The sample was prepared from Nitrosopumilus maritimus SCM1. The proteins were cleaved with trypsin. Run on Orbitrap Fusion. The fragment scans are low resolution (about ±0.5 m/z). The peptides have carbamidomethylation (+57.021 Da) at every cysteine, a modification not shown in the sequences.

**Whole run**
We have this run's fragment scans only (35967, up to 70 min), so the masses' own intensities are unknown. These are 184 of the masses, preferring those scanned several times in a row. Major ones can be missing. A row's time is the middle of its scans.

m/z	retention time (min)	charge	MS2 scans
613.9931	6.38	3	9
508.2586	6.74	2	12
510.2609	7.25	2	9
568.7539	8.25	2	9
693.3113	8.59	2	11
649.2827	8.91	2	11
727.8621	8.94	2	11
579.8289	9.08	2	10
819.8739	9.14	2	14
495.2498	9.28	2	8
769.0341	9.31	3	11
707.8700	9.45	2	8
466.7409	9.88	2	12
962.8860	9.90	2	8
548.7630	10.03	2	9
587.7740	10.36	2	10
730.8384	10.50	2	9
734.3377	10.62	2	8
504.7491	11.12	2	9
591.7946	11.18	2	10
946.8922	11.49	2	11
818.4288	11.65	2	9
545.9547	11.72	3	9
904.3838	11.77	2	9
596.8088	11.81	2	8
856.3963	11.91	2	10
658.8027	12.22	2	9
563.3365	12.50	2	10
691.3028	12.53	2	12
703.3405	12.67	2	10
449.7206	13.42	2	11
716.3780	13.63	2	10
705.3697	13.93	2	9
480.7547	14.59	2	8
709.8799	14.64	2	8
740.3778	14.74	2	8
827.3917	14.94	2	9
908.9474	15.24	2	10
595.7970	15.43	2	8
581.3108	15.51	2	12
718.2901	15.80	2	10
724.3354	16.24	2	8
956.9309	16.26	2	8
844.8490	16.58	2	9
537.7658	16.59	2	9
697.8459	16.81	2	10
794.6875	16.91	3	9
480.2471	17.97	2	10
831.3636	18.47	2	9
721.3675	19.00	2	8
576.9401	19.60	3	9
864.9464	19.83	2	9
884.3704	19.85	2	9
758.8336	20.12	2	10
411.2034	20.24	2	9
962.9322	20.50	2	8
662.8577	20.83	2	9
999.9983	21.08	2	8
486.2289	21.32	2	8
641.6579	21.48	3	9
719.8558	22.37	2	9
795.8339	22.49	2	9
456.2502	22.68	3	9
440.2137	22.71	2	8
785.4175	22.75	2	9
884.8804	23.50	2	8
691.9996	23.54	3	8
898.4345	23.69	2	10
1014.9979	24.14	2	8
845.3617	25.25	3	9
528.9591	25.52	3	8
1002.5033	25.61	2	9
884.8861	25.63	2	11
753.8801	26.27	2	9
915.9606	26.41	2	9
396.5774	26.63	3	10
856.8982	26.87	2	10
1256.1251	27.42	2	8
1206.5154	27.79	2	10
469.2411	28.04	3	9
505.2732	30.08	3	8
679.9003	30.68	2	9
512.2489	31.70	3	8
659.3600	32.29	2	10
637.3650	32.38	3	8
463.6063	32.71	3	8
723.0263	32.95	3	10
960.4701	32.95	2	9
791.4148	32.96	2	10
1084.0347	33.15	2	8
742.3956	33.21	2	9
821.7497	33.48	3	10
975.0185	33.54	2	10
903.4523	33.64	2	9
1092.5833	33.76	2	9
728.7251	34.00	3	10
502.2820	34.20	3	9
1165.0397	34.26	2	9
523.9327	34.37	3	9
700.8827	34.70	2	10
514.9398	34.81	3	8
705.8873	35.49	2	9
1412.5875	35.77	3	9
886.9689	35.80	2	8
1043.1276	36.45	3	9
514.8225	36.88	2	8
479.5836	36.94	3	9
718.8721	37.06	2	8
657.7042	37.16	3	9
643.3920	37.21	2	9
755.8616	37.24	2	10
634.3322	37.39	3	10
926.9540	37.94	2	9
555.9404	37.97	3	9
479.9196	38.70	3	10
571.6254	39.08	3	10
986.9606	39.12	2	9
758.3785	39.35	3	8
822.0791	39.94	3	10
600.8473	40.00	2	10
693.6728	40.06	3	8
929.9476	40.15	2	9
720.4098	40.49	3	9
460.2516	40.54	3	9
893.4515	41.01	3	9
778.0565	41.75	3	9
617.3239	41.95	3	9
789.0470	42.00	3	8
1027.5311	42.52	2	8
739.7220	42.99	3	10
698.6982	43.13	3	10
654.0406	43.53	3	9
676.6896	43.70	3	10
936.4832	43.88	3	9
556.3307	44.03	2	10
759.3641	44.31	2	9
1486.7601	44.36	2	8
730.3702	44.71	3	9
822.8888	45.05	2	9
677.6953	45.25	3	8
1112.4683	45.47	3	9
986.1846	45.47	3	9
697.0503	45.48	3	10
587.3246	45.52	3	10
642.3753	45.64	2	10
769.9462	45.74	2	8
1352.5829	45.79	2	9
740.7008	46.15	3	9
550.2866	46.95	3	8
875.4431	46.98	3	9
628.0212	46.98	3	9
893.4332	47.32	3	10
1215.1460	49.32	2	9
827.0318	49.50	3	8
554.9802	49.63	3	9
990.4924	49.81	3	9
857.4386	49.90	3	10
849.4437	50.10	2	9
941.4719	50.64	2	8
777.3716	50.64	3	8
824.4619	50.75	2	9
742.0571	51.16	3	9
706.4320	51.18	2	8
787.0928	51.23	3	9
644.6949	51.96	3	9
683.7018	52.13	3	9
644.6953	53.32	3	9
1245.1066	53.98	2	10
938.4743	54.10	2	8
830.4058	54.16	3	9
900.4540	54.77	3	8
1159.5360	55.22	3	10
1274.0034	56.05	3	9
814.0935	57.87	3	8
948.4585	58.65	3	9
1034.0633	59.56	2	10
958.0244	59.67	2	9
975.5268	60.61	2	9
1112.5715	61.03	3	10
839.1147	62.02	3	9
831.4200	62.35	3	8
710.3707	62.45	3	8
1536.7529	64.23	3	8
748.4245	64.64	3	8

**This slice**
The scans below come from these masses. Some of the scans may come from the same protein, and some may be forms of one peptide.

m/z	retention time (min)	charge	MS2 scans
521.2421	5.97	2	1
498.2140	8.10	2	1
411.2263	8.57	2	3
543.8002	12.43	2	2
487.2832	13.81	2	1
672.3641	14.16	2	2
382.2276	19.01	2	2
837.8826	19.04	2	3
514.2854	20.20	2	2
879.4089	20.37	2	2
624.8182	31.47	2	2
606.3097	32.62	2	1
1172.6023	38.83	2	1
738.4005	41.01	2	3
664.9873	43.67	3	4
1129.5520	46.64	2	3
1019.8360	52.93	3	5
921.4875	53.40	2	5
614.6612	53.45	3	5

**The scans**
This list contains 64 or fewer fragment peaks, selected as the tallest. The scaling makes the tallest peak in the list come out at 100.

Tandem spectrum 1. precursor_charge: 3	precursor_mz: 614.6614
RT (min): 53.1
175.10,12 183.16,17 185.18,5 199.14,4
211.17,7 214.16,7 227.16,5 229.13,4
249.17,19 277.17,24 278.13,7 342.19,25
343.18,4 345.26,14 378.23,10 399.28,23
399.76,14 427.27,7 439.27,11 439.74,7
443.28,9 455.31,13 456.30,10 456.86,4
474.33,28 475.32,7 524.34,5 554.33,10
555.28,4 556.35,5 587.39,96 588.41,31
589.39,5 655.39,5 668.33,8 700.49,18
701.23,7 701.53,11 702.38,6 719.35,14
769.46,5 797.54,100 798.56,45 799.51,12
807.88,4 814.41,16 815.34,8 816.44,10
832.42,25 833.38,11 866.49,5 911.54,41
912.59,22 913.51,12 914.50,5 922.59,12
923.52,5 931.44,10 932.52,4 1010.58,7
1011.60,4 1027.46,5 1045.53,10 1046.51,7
Peak annotations: 175.10 -> y1 | 345.26 -> y3 | 474.33 -> y4 | 587.39 -> y5 | 700.49 -> y6 | 797.54 -> y7 | 399.28 -> y7^2 | 911.54 -> y8 | 1010.58 -> y9 | 277.17 -> b2 | 378.23 -> b3 | 719.35 -> b6 | 832.42 -> b7 | 931.44 -> b8 | 1045.53 -> b9 | 701.23 -> b6-18 | 814.41 -> b7-18 | 249.17 -> a2 | 588.41 -> y5 M+1 | 798.56 -> y7 M+1 | 815.34 -> b7-18 M+1 | 833.38 -> b7 M+1 | 912.59 -> y8 M+1 | 932.52 -> b8 M+1 | 1011.60 -> y9 M+1 | 1046.51 -> b9 M+1
Interpretation: FETPEDLVNPILEAVR (confidence 99%)

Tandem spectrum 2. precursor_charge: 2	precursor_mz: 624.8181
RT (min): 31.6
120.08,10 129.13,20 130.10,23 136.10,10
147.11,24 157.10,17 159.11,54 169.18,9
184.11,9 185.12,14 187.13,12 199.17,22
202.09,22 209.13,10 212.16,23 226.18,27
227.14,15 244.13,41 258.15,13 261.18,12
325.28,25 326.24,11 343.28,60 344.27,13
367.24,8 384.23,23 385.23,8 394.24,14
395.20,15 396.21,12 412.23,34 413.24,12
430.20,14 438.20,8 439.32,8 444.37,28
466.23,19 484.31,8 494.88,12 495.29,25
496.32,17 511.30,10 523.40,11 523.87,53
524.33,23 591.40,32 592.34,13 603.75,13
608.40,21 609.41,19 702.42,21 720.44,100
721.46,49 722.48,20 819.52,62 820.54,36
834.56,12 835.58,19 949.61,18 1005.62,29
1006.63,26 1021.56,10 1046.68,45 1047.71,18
Peak annotations: 147.11 -> y1 | 343.28 -> y3 | 444.37 -> y4 | 591.40 -> y5 | 720.44 -> y6 | 819.52 -> y7 | 1005.62 -> y8 | 244.13 -> b2 | 430.20 -> b3 | 129.13 -> y1-18 | 130.10 -> y1-17 | 325.28 -> y3-18 | 702.42 -> y6-18 | 226.18 -> b2-18 | 412.23 -> b3-18 | 511.30 -> b4-18 | 120.08 -> imm(F) | 159.11 -> imm(W) | 592.34 -> y5 M+1 | 721.46 -> y6 M+1 | 820.54 -> y7 M+1
Interpretation: ENWVEFTPVK (confidence 99%)

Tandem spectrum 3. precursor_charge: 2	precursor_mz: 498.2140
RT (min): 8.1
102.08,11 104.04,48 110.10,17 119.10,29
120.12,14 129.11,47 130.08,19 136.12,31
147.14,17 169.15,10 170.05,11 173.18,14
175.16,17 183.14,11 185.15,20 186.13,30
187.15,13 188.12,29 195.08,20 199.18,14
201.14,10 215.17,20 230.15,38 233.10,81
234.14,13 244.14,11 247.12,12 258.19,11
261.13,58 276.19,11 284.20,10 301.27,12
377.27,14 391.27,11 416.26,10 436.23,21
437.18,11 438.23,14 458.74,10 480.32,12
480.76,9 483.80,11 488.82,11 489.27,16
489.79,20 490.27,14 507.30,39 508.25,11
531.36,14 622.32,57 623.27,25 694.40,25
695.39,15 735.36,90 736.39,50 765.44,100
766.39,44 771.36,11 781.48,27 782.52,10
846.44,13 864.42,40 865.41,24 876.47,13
Peak annotations: 147.14 -> y1 | 276.19 -> y2 | 436.23 -> y3 | 507.30 -> y4 | 622.32 -> y5 | 735.36 -> y6 | 864.42 -> y7 | 261.13 -> b2 | 129.11 -> y1-18 | 258.19 -> y2-18 | 846.44 -> y7-18 | 233.10 -> a2 | 508.25 -> y4 M+1 | 623.27 -> y5 M+1 | 736.39 -> y6 M+1 | 865.41 -> y7 M+1
Interpretation: MEIDACEK (confidence 99%)

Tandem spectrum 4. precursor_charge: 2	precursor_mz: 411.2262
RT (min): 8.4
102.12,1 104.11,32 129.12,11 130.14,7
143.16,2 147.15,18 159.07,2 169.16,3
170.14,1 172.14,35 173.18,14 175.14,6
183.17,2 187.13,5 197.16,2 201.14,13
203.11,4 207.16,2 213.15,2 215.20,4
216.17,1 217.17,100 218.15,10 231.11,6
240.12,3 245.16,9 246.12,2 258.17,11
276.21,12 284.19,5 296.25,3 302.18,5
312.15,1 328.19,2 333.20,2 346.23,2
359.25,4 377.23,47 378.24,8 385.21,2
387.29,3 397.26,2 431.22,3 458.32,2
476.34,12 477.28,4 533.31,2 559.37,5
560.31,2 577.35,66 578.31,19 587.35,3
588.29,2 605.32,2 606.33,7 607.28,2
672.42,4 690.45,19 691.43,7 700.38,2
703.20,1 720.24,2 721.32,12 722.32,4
Peak annotations: 147.15 -> y1 | 276.21 -> y2 | 377.23 -> y3 | 476.34 -> y4 | 577.35 -> y5 | 690.45 -> y6 | 245.16 -> b2 | 129.12 -> y1-18 | 258.17 -> y2-18 | 359.25 -> y3-18 | 559.37 -> y5-18 | 672.42 -> y6-18 | 217.17 -> a2 | 378.24 -> y3 M+1 | 477.28 -> y4 M+1 | 578.31 -> y5 M+1 | 691.43 -> y6 M+1
Interpretation: MITVTEK (confidence 99%)

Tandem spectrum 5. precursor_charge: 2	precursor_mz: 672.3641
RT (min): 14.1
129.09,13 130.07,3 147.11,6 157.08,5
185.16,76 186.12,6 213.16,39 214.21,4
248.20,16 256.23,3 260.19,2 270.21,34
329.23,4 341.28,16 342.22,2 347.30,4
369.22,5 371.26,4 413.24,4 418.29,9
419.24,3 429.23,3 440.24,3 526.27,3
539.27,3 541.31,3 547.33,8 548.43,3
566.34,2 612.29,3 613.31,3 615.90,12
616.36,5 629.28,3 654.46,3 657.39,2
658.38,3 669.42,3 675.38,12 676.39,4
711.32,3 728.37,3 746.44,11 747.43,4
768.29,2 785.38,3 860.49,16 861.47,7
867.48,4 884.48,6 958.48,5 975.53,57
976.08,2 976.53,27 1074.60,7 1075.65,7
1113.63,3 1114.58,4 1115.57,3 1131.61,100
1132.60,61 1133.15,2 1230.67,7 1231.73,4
Peak annotations: 147.11 -> y1 | 248.20 -> y2 | 347.30 -> y3 | 418.29 -> y4 | 547.33 -> y5 | 675.38 -> y6 | 746.44 -> y7 | 860.49 -> y8 | 975.53 -> y9 | 1074.60 -> y10 | 1131.61 -> y11 | 566.34 -> y11^2 | 1230.67 -> y12 | 615.90 -> y12^2 | 213.16 -> b2 | 270.21 -> b3 | 369.22 -> b4 | 669.42 -> b7 | 129.09 -> y1-18 | 657.39 -> y6-18 | 658.38 -> y6-17 | 728.37 -> y7-18 | 958.48 -> y9-17 | 1113.63 -> y11-18 | 1114.58 -> y11-17 | 185.16 -> a2 | 341.28 -> a4 | 419.24 -> y4 M+1 | 548.43 -> y5 M+1 | 676.39 -> y6 M+1 | 747.43 -> y7 M+1 | 861.47 -> y8 M+1 | 1115.57 -> y11-17 M+1 | 1132.60 -> y11 M+1 | 1231.73 -> y12 M+1
Interpretation: IVGVDNAQEAVTK (confidence 99%)

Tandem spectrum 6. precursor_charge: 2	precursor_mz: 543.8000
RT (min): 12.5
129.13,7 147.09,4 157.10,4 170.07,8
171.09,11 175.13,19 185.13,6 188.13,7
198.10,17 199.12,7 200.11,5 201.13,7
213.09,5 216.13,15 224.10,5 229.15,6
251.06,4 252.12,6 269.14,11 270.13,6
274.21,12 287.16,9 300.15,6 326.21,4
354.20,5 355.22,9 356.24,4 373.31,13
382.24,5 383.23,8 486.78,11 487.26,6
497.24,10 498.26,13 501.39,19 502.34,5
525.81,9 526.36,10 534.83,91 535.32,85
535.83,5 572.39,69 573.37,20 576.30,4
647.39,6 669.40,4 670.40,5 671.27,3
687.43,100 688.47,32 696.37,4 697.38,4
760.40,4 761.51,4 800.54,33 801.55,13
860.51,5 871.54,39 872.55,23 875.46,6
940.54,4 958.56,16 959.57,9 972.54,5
Peak annotations: 175.13 -> y1 | 274.21 -> y2 | 373.31 -> y3 | 501.39 -> y4 | 572.39 -> y5 | 687.43 -> y6 | 800.54 -> y7 | 871.54 -> y8 | 958.56 -> y9 | 216.13 -> b2 | 287.16 -> b3 | 157.10 -> y1-18 | 355.22 -> y3-18 | 669.40 -> y6-18 | 670.40 -> y6-17 | 940.54 -> y9-18 | 198.10 -> b2-18 | 269.14 -> b3-18 | 382.24 -> b4-18 | 383.23 -> b4-17 | 497.24 -> b5-18 | 498.26 -> b5-17 | 696.37 -> b7-18 | 697.38 -> b7-17 | 188.13 -> a2 | 487.26 -> a5 | 534.83 -> parent-18^2 | 502.34 -> y4 M+1 | 573.37 -> y5 M+1 | 688.47 -> y6 M+1 | 801.55 -> y7 M+1 | 872.55 -> y8 M+1 | 959.57 -> y9 M+1
Interpretation: QSALDAQVVR (confidence 99%)

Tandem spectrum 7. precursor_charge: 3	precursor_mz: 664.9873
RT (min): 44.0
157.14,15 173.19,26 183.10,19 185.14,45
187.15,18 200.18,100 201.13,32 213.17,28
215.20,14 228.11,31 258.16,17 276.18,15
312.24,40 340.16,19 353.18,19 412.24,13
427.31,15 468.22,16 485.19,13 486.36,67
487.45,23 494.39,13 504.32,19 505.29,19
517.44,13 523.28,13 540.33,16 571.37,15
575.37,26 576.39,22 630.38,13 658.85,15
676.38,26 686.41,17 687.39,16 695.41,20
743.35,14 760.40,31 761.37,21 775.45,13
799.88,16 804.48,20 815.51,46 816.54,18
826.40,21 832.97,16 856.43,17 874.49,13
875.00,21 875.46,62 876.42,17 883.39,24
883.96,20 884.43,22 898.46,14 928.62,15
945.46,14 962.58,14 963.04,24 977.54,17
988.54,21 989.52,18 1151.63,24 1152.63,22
Peak annotations: 312.24 -> y2 | 427.31 -> y3 | 540.33 -> y4 | 760.40 -> y6 | 875.46 -> y7 | 988.54 -> y8 | 1151.63 -> y9 | 826.40 -> y14^2 | 883.39 -> y15^2 | 228.11 -> b2 | 486.36 -> b5 | 523.28 -> y4-17 | 468.22 -> b5-18 | 494.39 -> b9-18^2 | 200.18 -> a2 | 686.41 -> y5-17 or a7 | 487.45 -> b5 M+1 | 876.42 -> y7 M+1
Interpretation: NLNGSVEQYIDGYLDHR (confidence 99%)

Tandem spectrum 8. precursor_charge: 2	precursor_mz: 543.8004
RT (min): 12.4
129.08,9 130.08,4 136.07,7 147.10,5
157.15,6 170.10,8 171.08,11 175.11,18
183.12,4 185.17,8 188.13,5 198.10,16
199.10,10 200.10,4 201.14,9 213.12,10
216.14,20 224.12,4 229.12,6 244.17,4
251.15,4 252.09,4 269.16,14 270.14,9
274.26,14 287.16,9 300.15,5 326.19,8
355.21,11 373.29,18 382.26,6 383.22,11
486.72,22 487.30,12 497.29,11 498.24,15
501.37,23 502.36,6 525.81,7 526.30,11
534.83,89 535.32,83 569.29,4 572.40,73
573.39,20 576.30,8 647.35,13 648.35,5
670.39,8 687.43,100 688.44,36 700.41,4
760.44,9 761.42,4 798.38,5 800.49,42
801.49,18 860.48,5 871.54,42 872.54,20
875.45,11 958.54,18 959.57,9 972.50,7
Same precursor as scan 6 and at about the same time. Shared peaks include that scan's y2, y3, y4, y5, y6, y7, y8 and y9.
Peak annotations: 175.11 -> y1 | 274.26 -> y2 | 373.29 -> y3 | 501.37 -> y4 | 572.40 -> y5 | 687.43 -> y6 | 800.49 -> y7 | 871.54 -> y8 | 958.54 -> y9 | 216.14 -> b2 | 287.16 -> b3 | 157.15 -> y1-18 | 355.21 -> y3-18 | 670.39 -> y6-17 | 198.10 -> b2-18 | 269.16 -> b3-18 | 382.26 -> b4-18 | 383.22 -> b4-17 | 497.29 -> b5-18 | 498.24 -> b5-17 | 569.29 -> b6-17 | 188.13 -> a2 | 487.30 -> a5 | 534.83 -> parent-18^2 | 502.36 -> y4 M+1 | 573.39 -> y5 M+1 | 688.44 -> y6 M+1 | 801.49 -> y7 M+1 | 872.54 -> y8 M+1 | 959.57 -> y9 M+1
Interpretation: QSALDAQVVR (confidence 99%)

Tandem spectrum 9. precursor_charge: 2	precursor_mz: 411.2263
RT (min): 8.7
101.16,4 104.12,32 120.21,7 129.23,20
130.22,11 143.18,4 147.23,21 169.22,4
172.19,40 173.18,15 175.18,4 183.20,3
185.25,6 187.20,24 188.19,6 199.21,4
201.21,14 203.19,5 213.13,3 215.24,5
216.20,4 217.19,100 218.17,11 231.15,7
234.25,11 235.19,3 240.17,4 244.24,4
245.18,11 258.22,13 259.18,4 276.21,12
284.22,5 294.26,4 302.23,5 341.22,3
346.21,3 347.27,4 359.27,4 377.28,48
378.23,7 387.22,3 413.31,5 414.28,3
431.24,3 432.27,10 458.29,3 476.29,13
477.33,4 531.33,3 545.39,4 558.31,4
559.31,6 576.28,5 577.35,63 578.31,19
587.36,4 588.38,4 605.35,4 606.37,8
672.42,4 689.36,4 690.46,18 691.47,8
The same precursor as scan 4 and at about the same time. Shared peaks include that scan's b2, y1, y2, y3, y4, y5 and y6.
Peak annotations: 147.23 -> y1 | 276.21 -> y2 | 377.28 -> y3 | 476.29 -> y4 | 577.35 -> y5 | 690.46 -> y6 | 245.18 -> b2 | 346.21 -> b3 | 129.23 -> y1-18 | 258.22 -> y2-18 | 359.27 -> y3-18 | 458.29 -> y4-18 | 559.31 -> y5-18 | 672.42 -> y6-18 | 217.19 -> a2 | 378.23 -> y3 M+1 | 477.33 -> y4 M+1 | 578.31 -> y5 M+1 | 691.47 -> y6 M+1
Interpretation: MITVTEK (confidence 99%)

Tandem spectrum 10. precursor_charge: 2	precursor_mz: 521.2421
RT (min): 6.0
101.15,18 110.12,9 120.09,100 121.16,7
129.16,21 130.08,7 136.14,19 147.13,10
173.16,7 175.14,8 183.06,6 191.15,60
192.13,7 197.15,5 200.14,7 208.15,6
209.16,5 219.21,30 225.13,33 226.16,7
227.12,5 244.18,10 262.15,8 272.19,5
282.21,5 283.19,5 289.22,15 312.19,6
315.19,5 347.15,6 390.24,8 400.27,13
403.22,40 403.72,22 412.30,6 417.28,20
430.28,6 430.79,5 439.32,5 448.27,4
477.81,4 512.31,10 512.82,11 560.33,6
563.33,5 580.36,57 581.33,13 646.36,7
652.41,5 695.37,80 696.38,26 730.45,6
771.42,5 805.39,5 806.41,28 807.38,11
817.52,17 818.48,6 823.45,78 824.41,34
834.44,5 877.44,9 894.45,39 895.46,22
Peak annotations: 175.14 -> y1 | 289.22 -> y2 | 417.28 -> y3 | 580.36 -> y4 | 695.37 -> y5 | 823.45 -> y6 | 412.30 -> y6^2 | 894.45 -> y7 | 219.21 -> b2 | 347.15 -> b3 | 272.19 -> y2-17 | 400.27 -> y3-17 | 563.33 -> y4-17 | 805.39 -> y6-18 | 806.41 -> y6-17 | 877.44 -> y7-17 | 191.15 -> a2 | 512.31 -> parent-18^2 | 136.14 -> imm(Y) | 581.33 -> y4 M+1 | 696.38 -> y5 M+1 | 807.38 -> y6-17 M+1 | 824.41 -> y6 M+1 | 895.46 -> y7 M+1
Interpretation: FAQDYQNR (confidence 99%)

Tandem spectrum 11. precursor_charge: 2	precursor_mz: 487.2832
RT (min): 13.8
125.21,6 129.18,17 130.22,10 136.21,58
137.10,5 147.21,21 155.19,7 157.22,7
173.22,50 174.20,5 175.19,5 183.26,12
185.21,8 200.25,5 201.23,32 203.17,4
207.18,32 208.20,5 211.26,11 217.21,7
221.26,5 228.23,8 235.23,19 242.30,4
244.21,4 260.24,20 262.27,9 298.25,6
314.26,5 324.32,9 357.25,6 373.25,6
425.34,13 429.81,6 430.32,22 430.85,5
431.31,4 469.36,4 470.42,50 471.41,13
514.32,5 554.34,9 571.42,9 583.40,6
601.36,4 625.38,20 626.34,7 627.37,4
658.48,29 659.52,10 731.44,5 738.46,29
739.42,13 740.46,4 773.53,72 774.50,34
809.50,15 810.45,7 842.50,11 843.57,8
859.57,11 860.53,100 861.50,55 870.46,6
Peak annotations: 147.21 -> y1 | 260.24 -> y2 | 373.25 -> y3 | 470.42 -> y4 | 571.42 -> y5 | 658.48 -> y6 | 773.53 -> y7 | 860.53 -> y8 | 201.23 -> b2 | 601.36 -> b6 | 129.18 -> y1-18 | 242.30 -> y2-18 | 554.34 -> y5-17 | 842.50 -> y8-18 | 183.26 -> b2-18 | 298.25 -> b3-18 | 583.40 -> b6-18 | 809.50 -> b8-18 | 173.22 -> a2 | 471.41 -> y4 M+1 | 659.52 -> y6 M+1 | 774.50 -> y7 M+1 | 810.45 -> b8-18 M+1 | 861.50 -> y8 M+1
Interpretation: LSDSTPIIK (confidence 99%)

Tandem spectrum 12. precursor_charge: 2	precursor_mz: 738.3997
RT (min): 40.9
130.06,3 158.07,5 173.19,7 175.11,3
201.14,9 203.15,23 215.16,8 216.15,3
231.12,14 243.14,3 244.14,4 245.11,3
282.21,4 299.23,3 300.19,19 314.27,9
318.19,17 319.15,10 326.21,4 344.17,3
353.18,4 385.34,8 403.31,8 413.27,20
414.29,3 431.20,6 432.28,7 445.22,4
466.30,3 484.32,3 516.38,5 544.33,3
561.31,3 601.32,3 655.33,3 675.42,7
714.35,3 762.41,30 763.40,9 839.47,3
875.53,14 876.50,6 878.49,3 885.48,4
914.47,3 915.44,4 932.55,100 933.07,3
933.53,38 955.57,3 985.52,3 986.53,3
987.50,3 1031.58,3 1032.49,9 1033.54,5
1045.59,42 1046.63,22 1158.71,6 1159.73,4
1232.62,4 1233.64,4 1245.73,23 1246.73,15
Peak annotations: 175.11 -> y1 | 432.28 -> y4 | 561.31 -> y5 | 675.42 -> y6 | 762.41 -> y7 | 875.53 -> y8 | 932.55 -> y9 | 1045.59 -> y10 | 1158.71 -> y11 | 1245.73 -> y12 | 231.12 -> b2 | 318.19 -> b3 | 431.20 -> b4 | 601.32 -> b6 | 714.35 -> b7 | 158.07 -> y1-17 | 244.14 -> y2-18 | 914.47 -> y9-18 | 300.19 -> b3-18 | 413.27 -> b4-18 | 203.15 -> a2 | 403.31 -> a4 | 516.38 -> a5 | 763.40 -> y7 M+1 | 876.50 -> y8 M+1 | 1046.63 -> y10 M+1 | 1159.73 -> y11 M+1 | 1246.73 -> y12 M+1
Interpretation: MVSLLGLSNEIGSR (confidence 99%)

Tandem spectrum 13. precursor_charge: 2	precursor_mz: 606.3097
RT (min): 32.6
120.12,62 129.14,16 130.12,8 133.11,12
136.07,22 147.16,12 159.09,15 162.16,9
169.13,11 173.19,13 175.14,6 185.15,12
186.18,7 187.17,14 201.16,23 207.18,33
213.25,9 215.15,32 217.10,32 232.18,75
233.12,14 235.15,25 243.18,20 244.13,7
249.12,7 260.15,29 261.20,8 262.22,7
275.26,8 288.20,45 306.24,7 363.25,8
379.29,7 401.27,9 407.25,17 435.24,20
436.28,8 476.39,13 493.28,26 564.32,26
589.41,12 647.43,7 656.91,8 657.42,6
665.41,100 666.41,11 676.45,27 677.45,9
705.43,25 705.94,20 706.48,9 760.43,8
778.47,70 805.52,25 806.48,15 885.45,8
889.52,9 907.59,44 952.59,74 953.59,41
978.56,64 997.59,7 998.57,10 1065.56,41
Peak annotations: 175.14 -> y1 | 363.25 -> y3 | 476.39 -> y4 | 589.41 -> y5 | 676.45 -> y6 | 805.52 -> y7 | 952.59 -> y8 | 260.15 -> b2 | 407.25 -> b3 | 133.11 -> a1 | 232.18 -> a2 | 379.29 -> a3 | 120.12 -> imm(F) | 677.45 -> y6 M+1 | 806.48 -> y7 M+1 | 953.59 -> y8 M+1
Interpretation: CVFESILTSR (confidence 99%)

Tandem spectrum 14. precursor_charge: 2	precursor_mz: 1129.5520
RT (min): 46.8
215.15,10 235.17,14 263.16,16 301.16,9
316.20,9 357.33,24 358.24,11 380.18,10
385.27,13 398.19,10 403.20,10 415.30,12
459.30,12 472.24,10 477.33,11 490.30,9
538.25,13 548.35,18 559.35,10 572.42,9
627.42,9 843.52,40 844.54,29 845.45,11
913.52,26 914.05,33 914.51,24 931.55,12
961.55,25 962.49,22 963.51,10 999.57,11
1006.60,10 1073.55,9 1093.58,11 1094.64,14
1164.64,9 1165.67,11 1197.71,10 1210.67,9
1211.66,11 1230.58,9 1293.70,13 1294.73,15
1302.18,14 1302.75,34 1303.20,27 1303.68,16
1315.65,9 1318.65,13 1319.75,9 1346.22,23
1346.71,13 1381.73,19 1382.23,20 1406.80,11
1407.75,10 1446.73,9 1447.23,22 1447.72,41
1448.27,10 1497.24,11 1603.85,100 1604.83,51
Peak annotations: 931.55 -> y9 | 1603.85 -> y15 | 235.17 -> b2 | 398.19 -> b3 | 913.52 -> y9-18 | 380.18 -> b3-18 | 538.25 -> b5-18 | 627.42 -> a6 | 1604.83 -> y15 M+1
Interpretation: FSYASVPMDESLAEASVDLVK (confidence 60%) or something unlisted (confidence 40%)

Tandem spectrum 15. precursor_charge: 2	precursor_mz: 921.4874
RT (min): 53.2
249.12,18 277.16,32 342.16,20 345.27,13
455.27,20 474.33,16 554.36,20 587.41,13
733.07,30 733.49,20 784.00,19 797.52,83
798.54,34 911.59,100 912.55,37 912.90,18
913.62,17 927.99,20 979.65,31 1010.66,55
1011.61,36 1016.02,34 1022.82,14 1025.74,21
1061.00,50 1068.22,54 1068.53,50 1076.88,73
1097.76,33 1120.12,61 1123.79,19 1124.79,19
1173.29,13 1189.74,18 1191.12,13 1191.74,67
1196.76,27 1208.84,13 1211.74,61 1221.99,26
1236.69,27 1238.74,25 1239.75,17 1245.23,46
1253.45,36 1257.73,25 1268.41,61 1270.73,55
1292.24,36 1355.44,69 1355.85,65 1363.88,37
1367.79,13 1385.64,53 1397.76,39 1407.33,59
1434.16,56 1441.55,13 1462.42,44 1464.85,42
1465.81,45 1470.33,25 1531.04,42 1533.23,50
The same neutral mass as scan 1, in a different charge state and at about the same time. The peaks in common include scan 1's b2, y3, y4, y5, y7, y8 and y9.
Peak annotations: 345.27 -> y3 | 474.33 -> y4 | 587.41 -> y5 | 797.52 -> y7 | 911.59 -> y8 | 1010.66 -> y9 | 1123.79 -> y10 | 1238.74 -> y11 | 1367.79 -> y12 | 1464.85 -> y13 | 733.07 -> y13^2 | 277.16 -> b2 | 249.12 -> a2 | 798.54 -> y7 M+1 | 1011.61 -> y9 M+1 | 1239.75 -> y11 M+1 | 1465.81 -> y13 M+1
Interpretation: FETPEDLVNPILEAVR (confidence 99%)

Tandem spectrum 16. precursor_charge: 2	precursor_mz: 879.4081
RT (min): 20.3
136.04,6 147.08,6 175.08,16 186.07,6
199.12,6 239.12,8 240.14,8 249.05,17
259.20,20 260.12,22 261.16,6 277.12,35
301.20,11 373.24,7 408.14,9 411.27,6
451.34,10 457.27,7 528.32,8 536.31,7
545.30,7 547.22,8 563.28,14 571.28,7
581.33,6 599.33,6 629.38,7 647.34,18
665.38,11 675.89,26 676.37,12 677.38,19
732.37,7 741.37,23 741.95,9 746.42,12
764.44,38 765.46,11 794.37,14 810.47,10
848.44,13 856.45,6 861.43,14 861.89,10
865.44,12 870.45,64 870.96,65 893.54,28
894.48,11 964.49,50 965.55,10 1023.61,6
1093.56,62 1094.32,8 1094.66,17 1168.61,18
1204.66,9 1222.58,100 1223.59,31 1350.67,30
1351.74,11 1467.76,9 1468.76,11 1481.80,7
Peak annotations: 175.08 -> y1 | 451.34 -> y3 | 677.38 -> y5 | 764.44 -> y6 | 893.54 -> y7 | 964.49 -> y8 | 1093.56 -> y9 | 547.22 -> y9^2 | 1222.58 -> y10 | 1350.67 -> y11 | 675.89 -> y11^2 | 1481.80 -> y12 | 741.37 -> y12^2 | 277.12 -> b2 | 408.14 -> b3 | 536.31 -> b4 | 665.38 -> b5 | 794.37 -> b6 | 865.44 -> b7 | 563.28 -> y4-17 | 746.42 -> y6-18 | 1204.66 -> y10-18 | 732.37 -> y12-18^2 | 259.20 -> b2-18 | 260.12 -> b2-17 | 647.34 -> b5-18 | 848.44 -> b7-17 | 249.05 -> a2 | 870.45 -> parent-18^2 | 136.04 -> imm(Y) | 765.46 -> y6 M+1 | 894.48 -> y7 M+1 | 965.55 -> y8 M+1 | 1223.59 -> y10 M+1 | 1351.74 -> y11 M+1
Interpretation: EFMKEEAESPEYLR (confidence 99%)

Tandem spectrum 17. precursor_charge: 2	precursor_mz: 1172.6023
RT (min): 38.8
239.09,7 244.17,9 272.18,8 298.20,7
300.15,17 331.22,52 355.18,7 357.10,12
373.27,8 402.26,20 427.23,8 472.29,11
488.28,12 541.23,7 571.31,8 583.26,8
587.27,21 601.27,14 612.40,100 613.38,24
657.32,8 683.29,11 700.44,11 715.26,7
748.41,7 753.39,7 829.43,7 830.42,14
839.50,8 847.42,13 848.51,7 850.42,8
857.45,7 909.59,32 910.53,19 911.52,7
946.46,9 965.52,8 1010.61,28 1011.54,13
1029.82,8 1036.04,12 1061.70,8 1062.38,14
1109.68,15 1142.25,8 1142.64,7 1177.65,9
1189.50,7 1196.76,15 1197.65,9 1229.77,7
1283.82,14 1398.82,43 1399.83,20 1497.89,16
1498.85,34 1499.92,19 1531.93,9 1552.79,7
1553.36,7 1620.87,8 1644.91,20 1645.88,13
Peak annotations: 331.22 -> y3 | 402.26 -> y4 | 612.40 -> y6 | 909.59 -> y9 | 1010.61 -> y10 | 1109.68 -> y11 | 1196.76 -> y12 | 1283.82 -> y13 | 1398.82 -> y14 | 1497.89 -> y15 | 1644.91 -> y16 | 587.27 -> b5 | 700.44 -> b6 | 847.42 -> b7 | 946.46 -> b8 | 1061.70 -> b9 | 683.29 -> b6-17 | 829.43 -> b7-18 | 830.42 -> b7-17 | 613.38 -> y6 M+1 | 848.51 -> b7 M+1 | 910.53 -> y9 M+1 | 1011.54 -> y10 M+1 | 1197.65 -> y12 M+1 | 1399.83 -> y14 M+1 | 1645.88 -> y16 M+1
Interpretation: VDENEIFVDSSVTPSIPLAPSK (confidence 99%)

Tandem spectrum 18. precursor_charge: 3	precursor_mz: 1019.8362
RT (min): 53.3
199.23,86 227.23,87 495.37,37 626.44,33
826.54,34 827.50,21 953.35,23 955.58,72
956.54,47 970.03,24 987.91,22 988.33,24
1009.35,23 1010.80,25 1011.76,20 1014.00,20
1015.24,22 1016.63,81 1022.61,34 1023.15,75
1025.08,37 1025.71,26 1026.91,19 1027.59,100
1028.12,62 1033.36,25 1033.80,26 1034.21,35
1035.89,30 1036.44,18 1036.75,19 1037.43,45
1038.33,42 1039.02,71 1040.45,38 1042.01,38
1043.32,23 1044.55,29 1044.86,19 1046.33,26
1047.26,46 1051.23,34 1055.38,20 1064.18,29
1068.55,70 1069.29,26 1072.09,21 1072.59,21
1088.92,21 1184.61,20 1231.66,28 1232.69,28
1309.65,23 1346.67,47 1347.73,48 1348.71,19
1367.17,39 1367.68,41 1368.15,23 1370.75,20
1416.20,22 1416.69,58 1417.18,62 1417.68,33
Peak annotations: 495.37 -> y5 | 626.44 -> y6 | 826.54 -> y8 | 955.58 -> y9 | 1068.55 -> y10 | 1231.66 -> y11 | 1346.67 -> y12 | 1033.80 -> y19^2 | 1416.20 -> y26^2 | 227.23 -> b2 | 1370.75 -> b12 | 1043.32 -> b19-18^2 | 199.23 -> a2 | 1014.00 -> parent-18^3 | 827.50 -> y8 M+1 | 956.54 -> y9 M+1 | 1232.69 -> y11 M+1 | 1347.73 -> y12 M+1
Interpretation: LLVDSYSVDHLQGANVDYIESLMGSGFK (confidence 90%)

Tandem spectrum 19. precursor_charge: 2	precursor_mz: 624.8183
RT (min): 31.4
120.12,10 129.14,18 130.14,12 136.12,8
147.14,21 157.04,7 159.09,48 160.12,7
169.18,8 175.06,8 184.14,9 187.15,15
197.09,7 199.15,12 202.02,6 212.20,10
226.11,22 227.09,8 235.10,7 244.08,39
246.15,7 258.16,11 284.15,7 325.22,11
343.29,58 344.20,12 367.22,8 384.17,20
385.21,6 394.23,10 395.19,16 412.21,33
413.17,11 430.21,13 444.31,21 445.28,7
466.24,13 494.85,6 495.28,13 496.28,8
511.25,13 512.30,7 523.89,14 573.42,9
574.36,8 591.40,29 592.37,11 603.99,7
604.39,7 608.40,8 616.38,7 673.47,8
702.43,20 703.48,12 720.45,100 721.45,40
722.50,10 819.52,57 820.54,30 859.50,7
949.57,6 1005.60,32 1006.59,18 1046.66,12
Same precursor as scan 2 and at about the same time. Recurring here: that scan's b3, y1, y3, y4, y5, y6, y7 and y8.
Peak annotations: 147.14 -> y1 | 246.15 -> y2 | 343.29 -> y3 | 444.31 -> y4 | 591.40 -> y5 | 720.45 -> y6 | 819.52 -> y7 | 1005.60 -> y8 | 244.08 -> b2 | 430.21 -> b3 | 129.14 -> y1-18 | 325.22 -> y3-18 | 573.42 -> y5-18 | 702.43 -> y6-18 | 226.11 -> b2-18 | 412.21 -> b3-18 | 511.25 -> b4-18 | 120.12 -> imm(F) | 159.09 -> imm(W) | 445.28 -> y4 M+1 | 592.37 -> y5 M+1 | 703.48 -> y6-18 M+1 | 721.45 -> y6 M+1 | 820.54 -> y7 M+1 | 1006.59 -> y8 M+1
Interpretation: ENWVEFTPVK (confidence 99%)

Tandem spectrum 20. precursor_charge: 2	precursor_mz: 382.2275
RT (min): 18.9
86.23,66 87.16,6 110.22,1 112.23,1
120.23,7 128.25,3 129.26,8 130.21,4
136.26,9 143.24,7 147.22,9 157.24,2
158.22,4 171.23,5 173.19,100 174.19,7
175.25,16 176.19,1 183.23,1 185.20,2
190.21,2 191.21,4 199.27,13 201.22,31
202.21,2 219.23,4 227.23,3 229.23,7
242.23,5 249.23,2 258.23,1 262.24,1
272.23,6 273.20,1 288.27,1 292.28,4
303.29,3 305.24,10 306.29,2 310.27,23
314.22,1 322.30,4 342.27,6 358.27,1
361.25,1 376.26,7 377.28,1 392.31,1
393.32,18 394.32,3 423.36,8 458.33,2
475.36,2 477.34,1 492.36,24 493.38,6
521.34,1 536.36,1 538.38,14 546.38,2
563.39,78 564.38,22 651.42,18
Peak annotations: 175.25 -> y1 | 322.30 -> y2 | 393.32 -> y3 | 492.36 -> y4 | 563.39 -> y5 | 201.22 -> b2 | 272.23 -> b3 | 158.22 -> y1-17 | 305.24 -> y2-17 | 376.26 -> y3-17 | 173.19 -> a2 | 86.23 -> imm(L/I) | 120.23 -> imm(F) | 377.28 -> y3-17 M+1 | 394.32 -> y3 M+1 | 493.38 -> y4 M+1 | 564.38 -> y5 M+1
Interpretation: SLAVAFR (confidence 99%)

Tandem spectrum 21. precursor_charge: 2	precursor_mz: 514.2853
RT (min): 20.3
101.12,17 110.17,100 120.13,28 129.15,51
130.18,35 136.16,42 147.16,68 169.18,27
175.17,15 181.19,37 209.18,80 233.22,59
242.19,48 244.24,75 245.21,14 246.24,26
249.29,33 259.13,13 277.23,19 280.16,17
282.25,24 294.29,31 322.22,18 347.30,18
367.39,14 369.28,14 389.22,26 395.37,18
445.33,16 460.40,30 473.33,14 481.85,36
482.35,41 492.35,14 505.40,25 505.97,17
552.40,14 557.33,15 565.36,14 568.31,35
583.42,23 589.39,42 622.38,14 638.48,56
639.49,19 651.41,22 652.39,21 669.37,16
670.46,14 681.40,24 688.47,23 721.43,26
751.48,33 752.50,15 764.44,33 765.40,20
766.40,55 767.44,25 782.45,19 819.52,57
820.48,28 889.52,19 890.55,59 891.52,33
Peak annotations: 147.16 -> y1 | 246.24 -> y2 | 347.30 -> y3 | 460.40 -> y4 | 688.47 -> y6 | 819.52 -> y7 | 890.55 -> y8 | 209.18 -> b2 | 568.31 -> b5 | 681.40 -> b6 | 782.45 -> b7 | 129.15 -> y1-18 | 557.33 -> y5-18 | 322.22 -> b3-18 | 764.44 -> b7-18 | 181.19 -> a2 | 505.40 -> parent-18^2 | 765.40 -> b7-18 M+1 | 820.48 -> y7 M+1 | 891.52 -> y8 M+1
Interpretation: HAMLDLTVK (confidence 99%)

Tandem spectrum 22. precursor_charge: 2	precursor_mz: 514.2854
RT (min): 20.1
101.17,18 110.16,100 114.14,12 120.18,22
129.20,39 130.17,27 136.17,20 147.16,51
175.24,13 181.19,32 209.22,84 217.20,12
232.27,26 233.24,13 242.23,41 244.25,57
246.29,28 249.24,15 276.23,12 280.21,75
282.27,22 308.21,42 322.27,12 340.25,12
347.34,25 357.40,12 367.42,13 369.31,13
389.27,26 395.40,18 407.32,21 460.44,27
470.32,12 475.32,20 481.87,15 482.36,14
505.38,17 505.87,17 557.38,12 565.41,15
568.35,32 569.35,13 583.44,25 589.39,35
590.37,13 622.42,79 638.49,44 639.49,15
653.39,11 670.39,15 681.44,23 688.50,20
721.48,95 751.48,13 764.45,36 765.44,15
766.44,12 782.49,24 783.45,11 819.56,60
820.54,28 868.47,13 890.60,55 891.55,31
Same precursor as scan 21 and at about the same time. Recurring here: that scan's b7, y1, y2, y3, y4, y6, y7 and y8.
Peak annotations: 147.16 -> y1 | 246.29 -> y2 | 347.34 -> y3 | 460.44 -> y4 | 688.50 -> y6 | 819.56 -> y7 | 890.60 -> y8 | 209.22 -> b2 | 340.25 -> b3 | 568.35 -> b5 | 681.44 -> b6 | 782.49 -> b7 | 129.20 -> y1-18 | 557.38 -> y5-18 | 322.27 -> b3-18 | 764.45 -> b7-18 | 181.19 -> a2 | 653.39 -> a6 | 505.38 -> parent-18^2 | 569.35 -> b5 M+1 | 765.44 -> b7-18 M+1 | 783.45 -> b7 M+1 | 820.54 -> y7 M+1 | 891.55 -> y8 M+1
Interpretation: HAMLDLTVK (confidence 99%)

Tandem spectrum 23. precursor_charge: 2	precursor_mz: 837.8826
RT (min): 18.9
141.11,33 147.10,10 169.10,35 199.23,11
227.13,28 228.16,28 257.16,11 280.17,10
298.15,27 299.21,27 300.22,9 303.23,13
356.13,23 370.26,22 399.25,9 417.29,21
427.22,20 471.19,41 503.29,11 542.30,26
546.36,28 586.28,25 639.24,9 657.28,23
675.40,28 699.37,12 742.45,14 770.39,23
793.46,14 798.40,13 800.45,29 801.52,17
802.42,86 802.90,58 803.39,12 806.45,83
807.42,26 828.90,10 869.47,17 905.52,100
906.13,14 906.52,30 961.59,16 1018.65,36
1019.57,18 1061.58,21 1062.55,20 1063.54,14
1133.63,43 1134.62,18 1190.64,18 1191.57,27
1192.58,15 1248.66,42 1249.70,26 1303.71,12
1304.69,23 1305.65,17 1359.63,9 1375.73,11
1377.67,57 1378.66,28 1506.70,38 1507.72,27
Peak annotations: 147.10 -> y1 | 303.23 -> y3 | 417.29 -> y4 | 546.36 -> y5 | 675.40 -> y6 | 806.45 -> y7 | 905.52 -> y8 | 1018.65 -> y9 | 1133.63 -> y10 | 1248.66 -> y11 | 1377.67 -> y12 | 1506.70 -> y13 | 802.42 -> y14^2 | 169.10 -> b2 | 298.15 -> b3 | 427.22 -> b4 | 542.30 -> b5 | 657.28 -> b6 | 770.39 -> b7 | 869.47 -> b8 | 1359.63 -> y12-18 | 280.17 -> b3-18 | 639.24 -> b6-18 | 141.11 -> a2 | 399.25 -> a4 or y4-18 | 828.90 -> parent-18^2 | 807.42 -> y7 M+1 | 1019.57 -> y9 M+1 | 1134.62 -> y10 M+1 | 1249.70 -> y11 M+1 | 1378.66 -> y12 M+1 | 1507.72 -> y13 M+1
Interpretation: APEEDDIVMEENGVK (confidence 99%)

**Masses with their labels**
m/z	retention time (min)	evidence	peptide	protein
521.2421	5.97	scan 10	FAQDYQNR	Metal dependent phosphohydrolase (A9A2S5)
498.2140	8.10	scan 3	MEIDACEK	NurA domain-containing protein (A9A1F9)
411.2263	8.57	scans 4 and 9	MITVTEK	Iron-sulfur cluster assembly accessory protein (A9A2G0)
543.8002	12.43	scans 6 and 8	QSALDAQVVR	NurA domain-containing protein (A9A1F9)
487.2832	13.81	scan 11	LSDSTPIIK	NurA domain-containing protein (A9A1F9)
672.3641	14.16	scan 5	IVGVDNAQEAVTK	Rossmann fold nucleotide-binding protein (A9A3J4)
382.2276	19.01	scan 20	SLAVAFR	hisB
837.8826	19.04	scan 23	APEEDDIVMEENGVK	Iron-sulfur cluster assembly accessory protein (A9A2G0)
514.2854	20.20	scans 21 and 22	HAMLDLTVK	hisB
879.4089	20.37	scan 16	EFMKEEAESPEYLR	Iron-sulfur cluster assembly accessory protein (A9A2G0)
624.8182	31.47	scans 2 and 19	ENWVEFTPVK	NurA domain-containing protein (A9A1F9)
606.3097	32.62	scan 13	CVFESILTSR	Metal dependent phosphohydrolase (A9A2S5)
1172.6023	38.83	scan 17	VDENEIFVDSSVTPSIPLAPSK	Metal dependent phosphohydrolase (A9A2S5)
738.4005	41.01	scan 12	MVSLLGLSNEIGSR	NurA domain-containing protein (A9A1F9)
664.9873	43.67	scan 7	NLNGSVEQYIDGYLDHR	Rossmann fold nucleotide-binding protein (A9A3J4)
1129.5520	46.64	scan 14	FSYASVPMDESLAEASVDLVK (uncertain)	hisB, if the peptide is right
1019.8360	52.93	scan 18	LLVDSYSVDHLQGANVDYIESLMGSGFK	Iron-sulfur cluster assembly accessory protein (A9A2G0)
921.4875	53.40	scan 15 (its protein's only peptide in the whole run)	FETPEDLVNPILEAVR	rpl7ae (rests on one peptide)
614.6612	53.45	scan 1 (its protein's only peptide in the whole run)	FETPEDLVNPILEAVR	rpl7ae (rests on one peptide)

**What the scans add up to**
- Scans 2, 3, 6, 8, 11, 12 and 19: 5 peptides of NurA domain-containing protein (Nmar_1242, A9A1F9). These scans cover residues 34-43, 101-108, 130-139, 204-212 and 261-274 of its 278 residues.
- Scans 4, 9, 16, 18 and 23: 4 peptides of Iron-sulfur cluster assembly accessory protein (Nmar_1303, A9A2G0). These scans cover residues 9-15, 22-35 and 55-97 of its 116 residues.
- Scans 5 and 7: 2 peptides of Rossmann fold nucleotide-binding protein (Nmar_1030, A9A3J4). These scans cover residues 129-145 and 150-162 of its 169 residues.
- Scans 10, 13 and 17: 3 peptides of Metal dependent phosphohydrolase (Nmar_1706, A9A2S5). These scans cover residues 285-292, 297-306 and 327-348 of its 411 residues.
- Scans 20, 21 and 22: 2 peptides of Imidazoleglycerol-phosphate dehydratase (hisB, A9A5X3). These scans cover residues 48-56 and 170-176 of its 195 residues. Scan 14 may belong here too.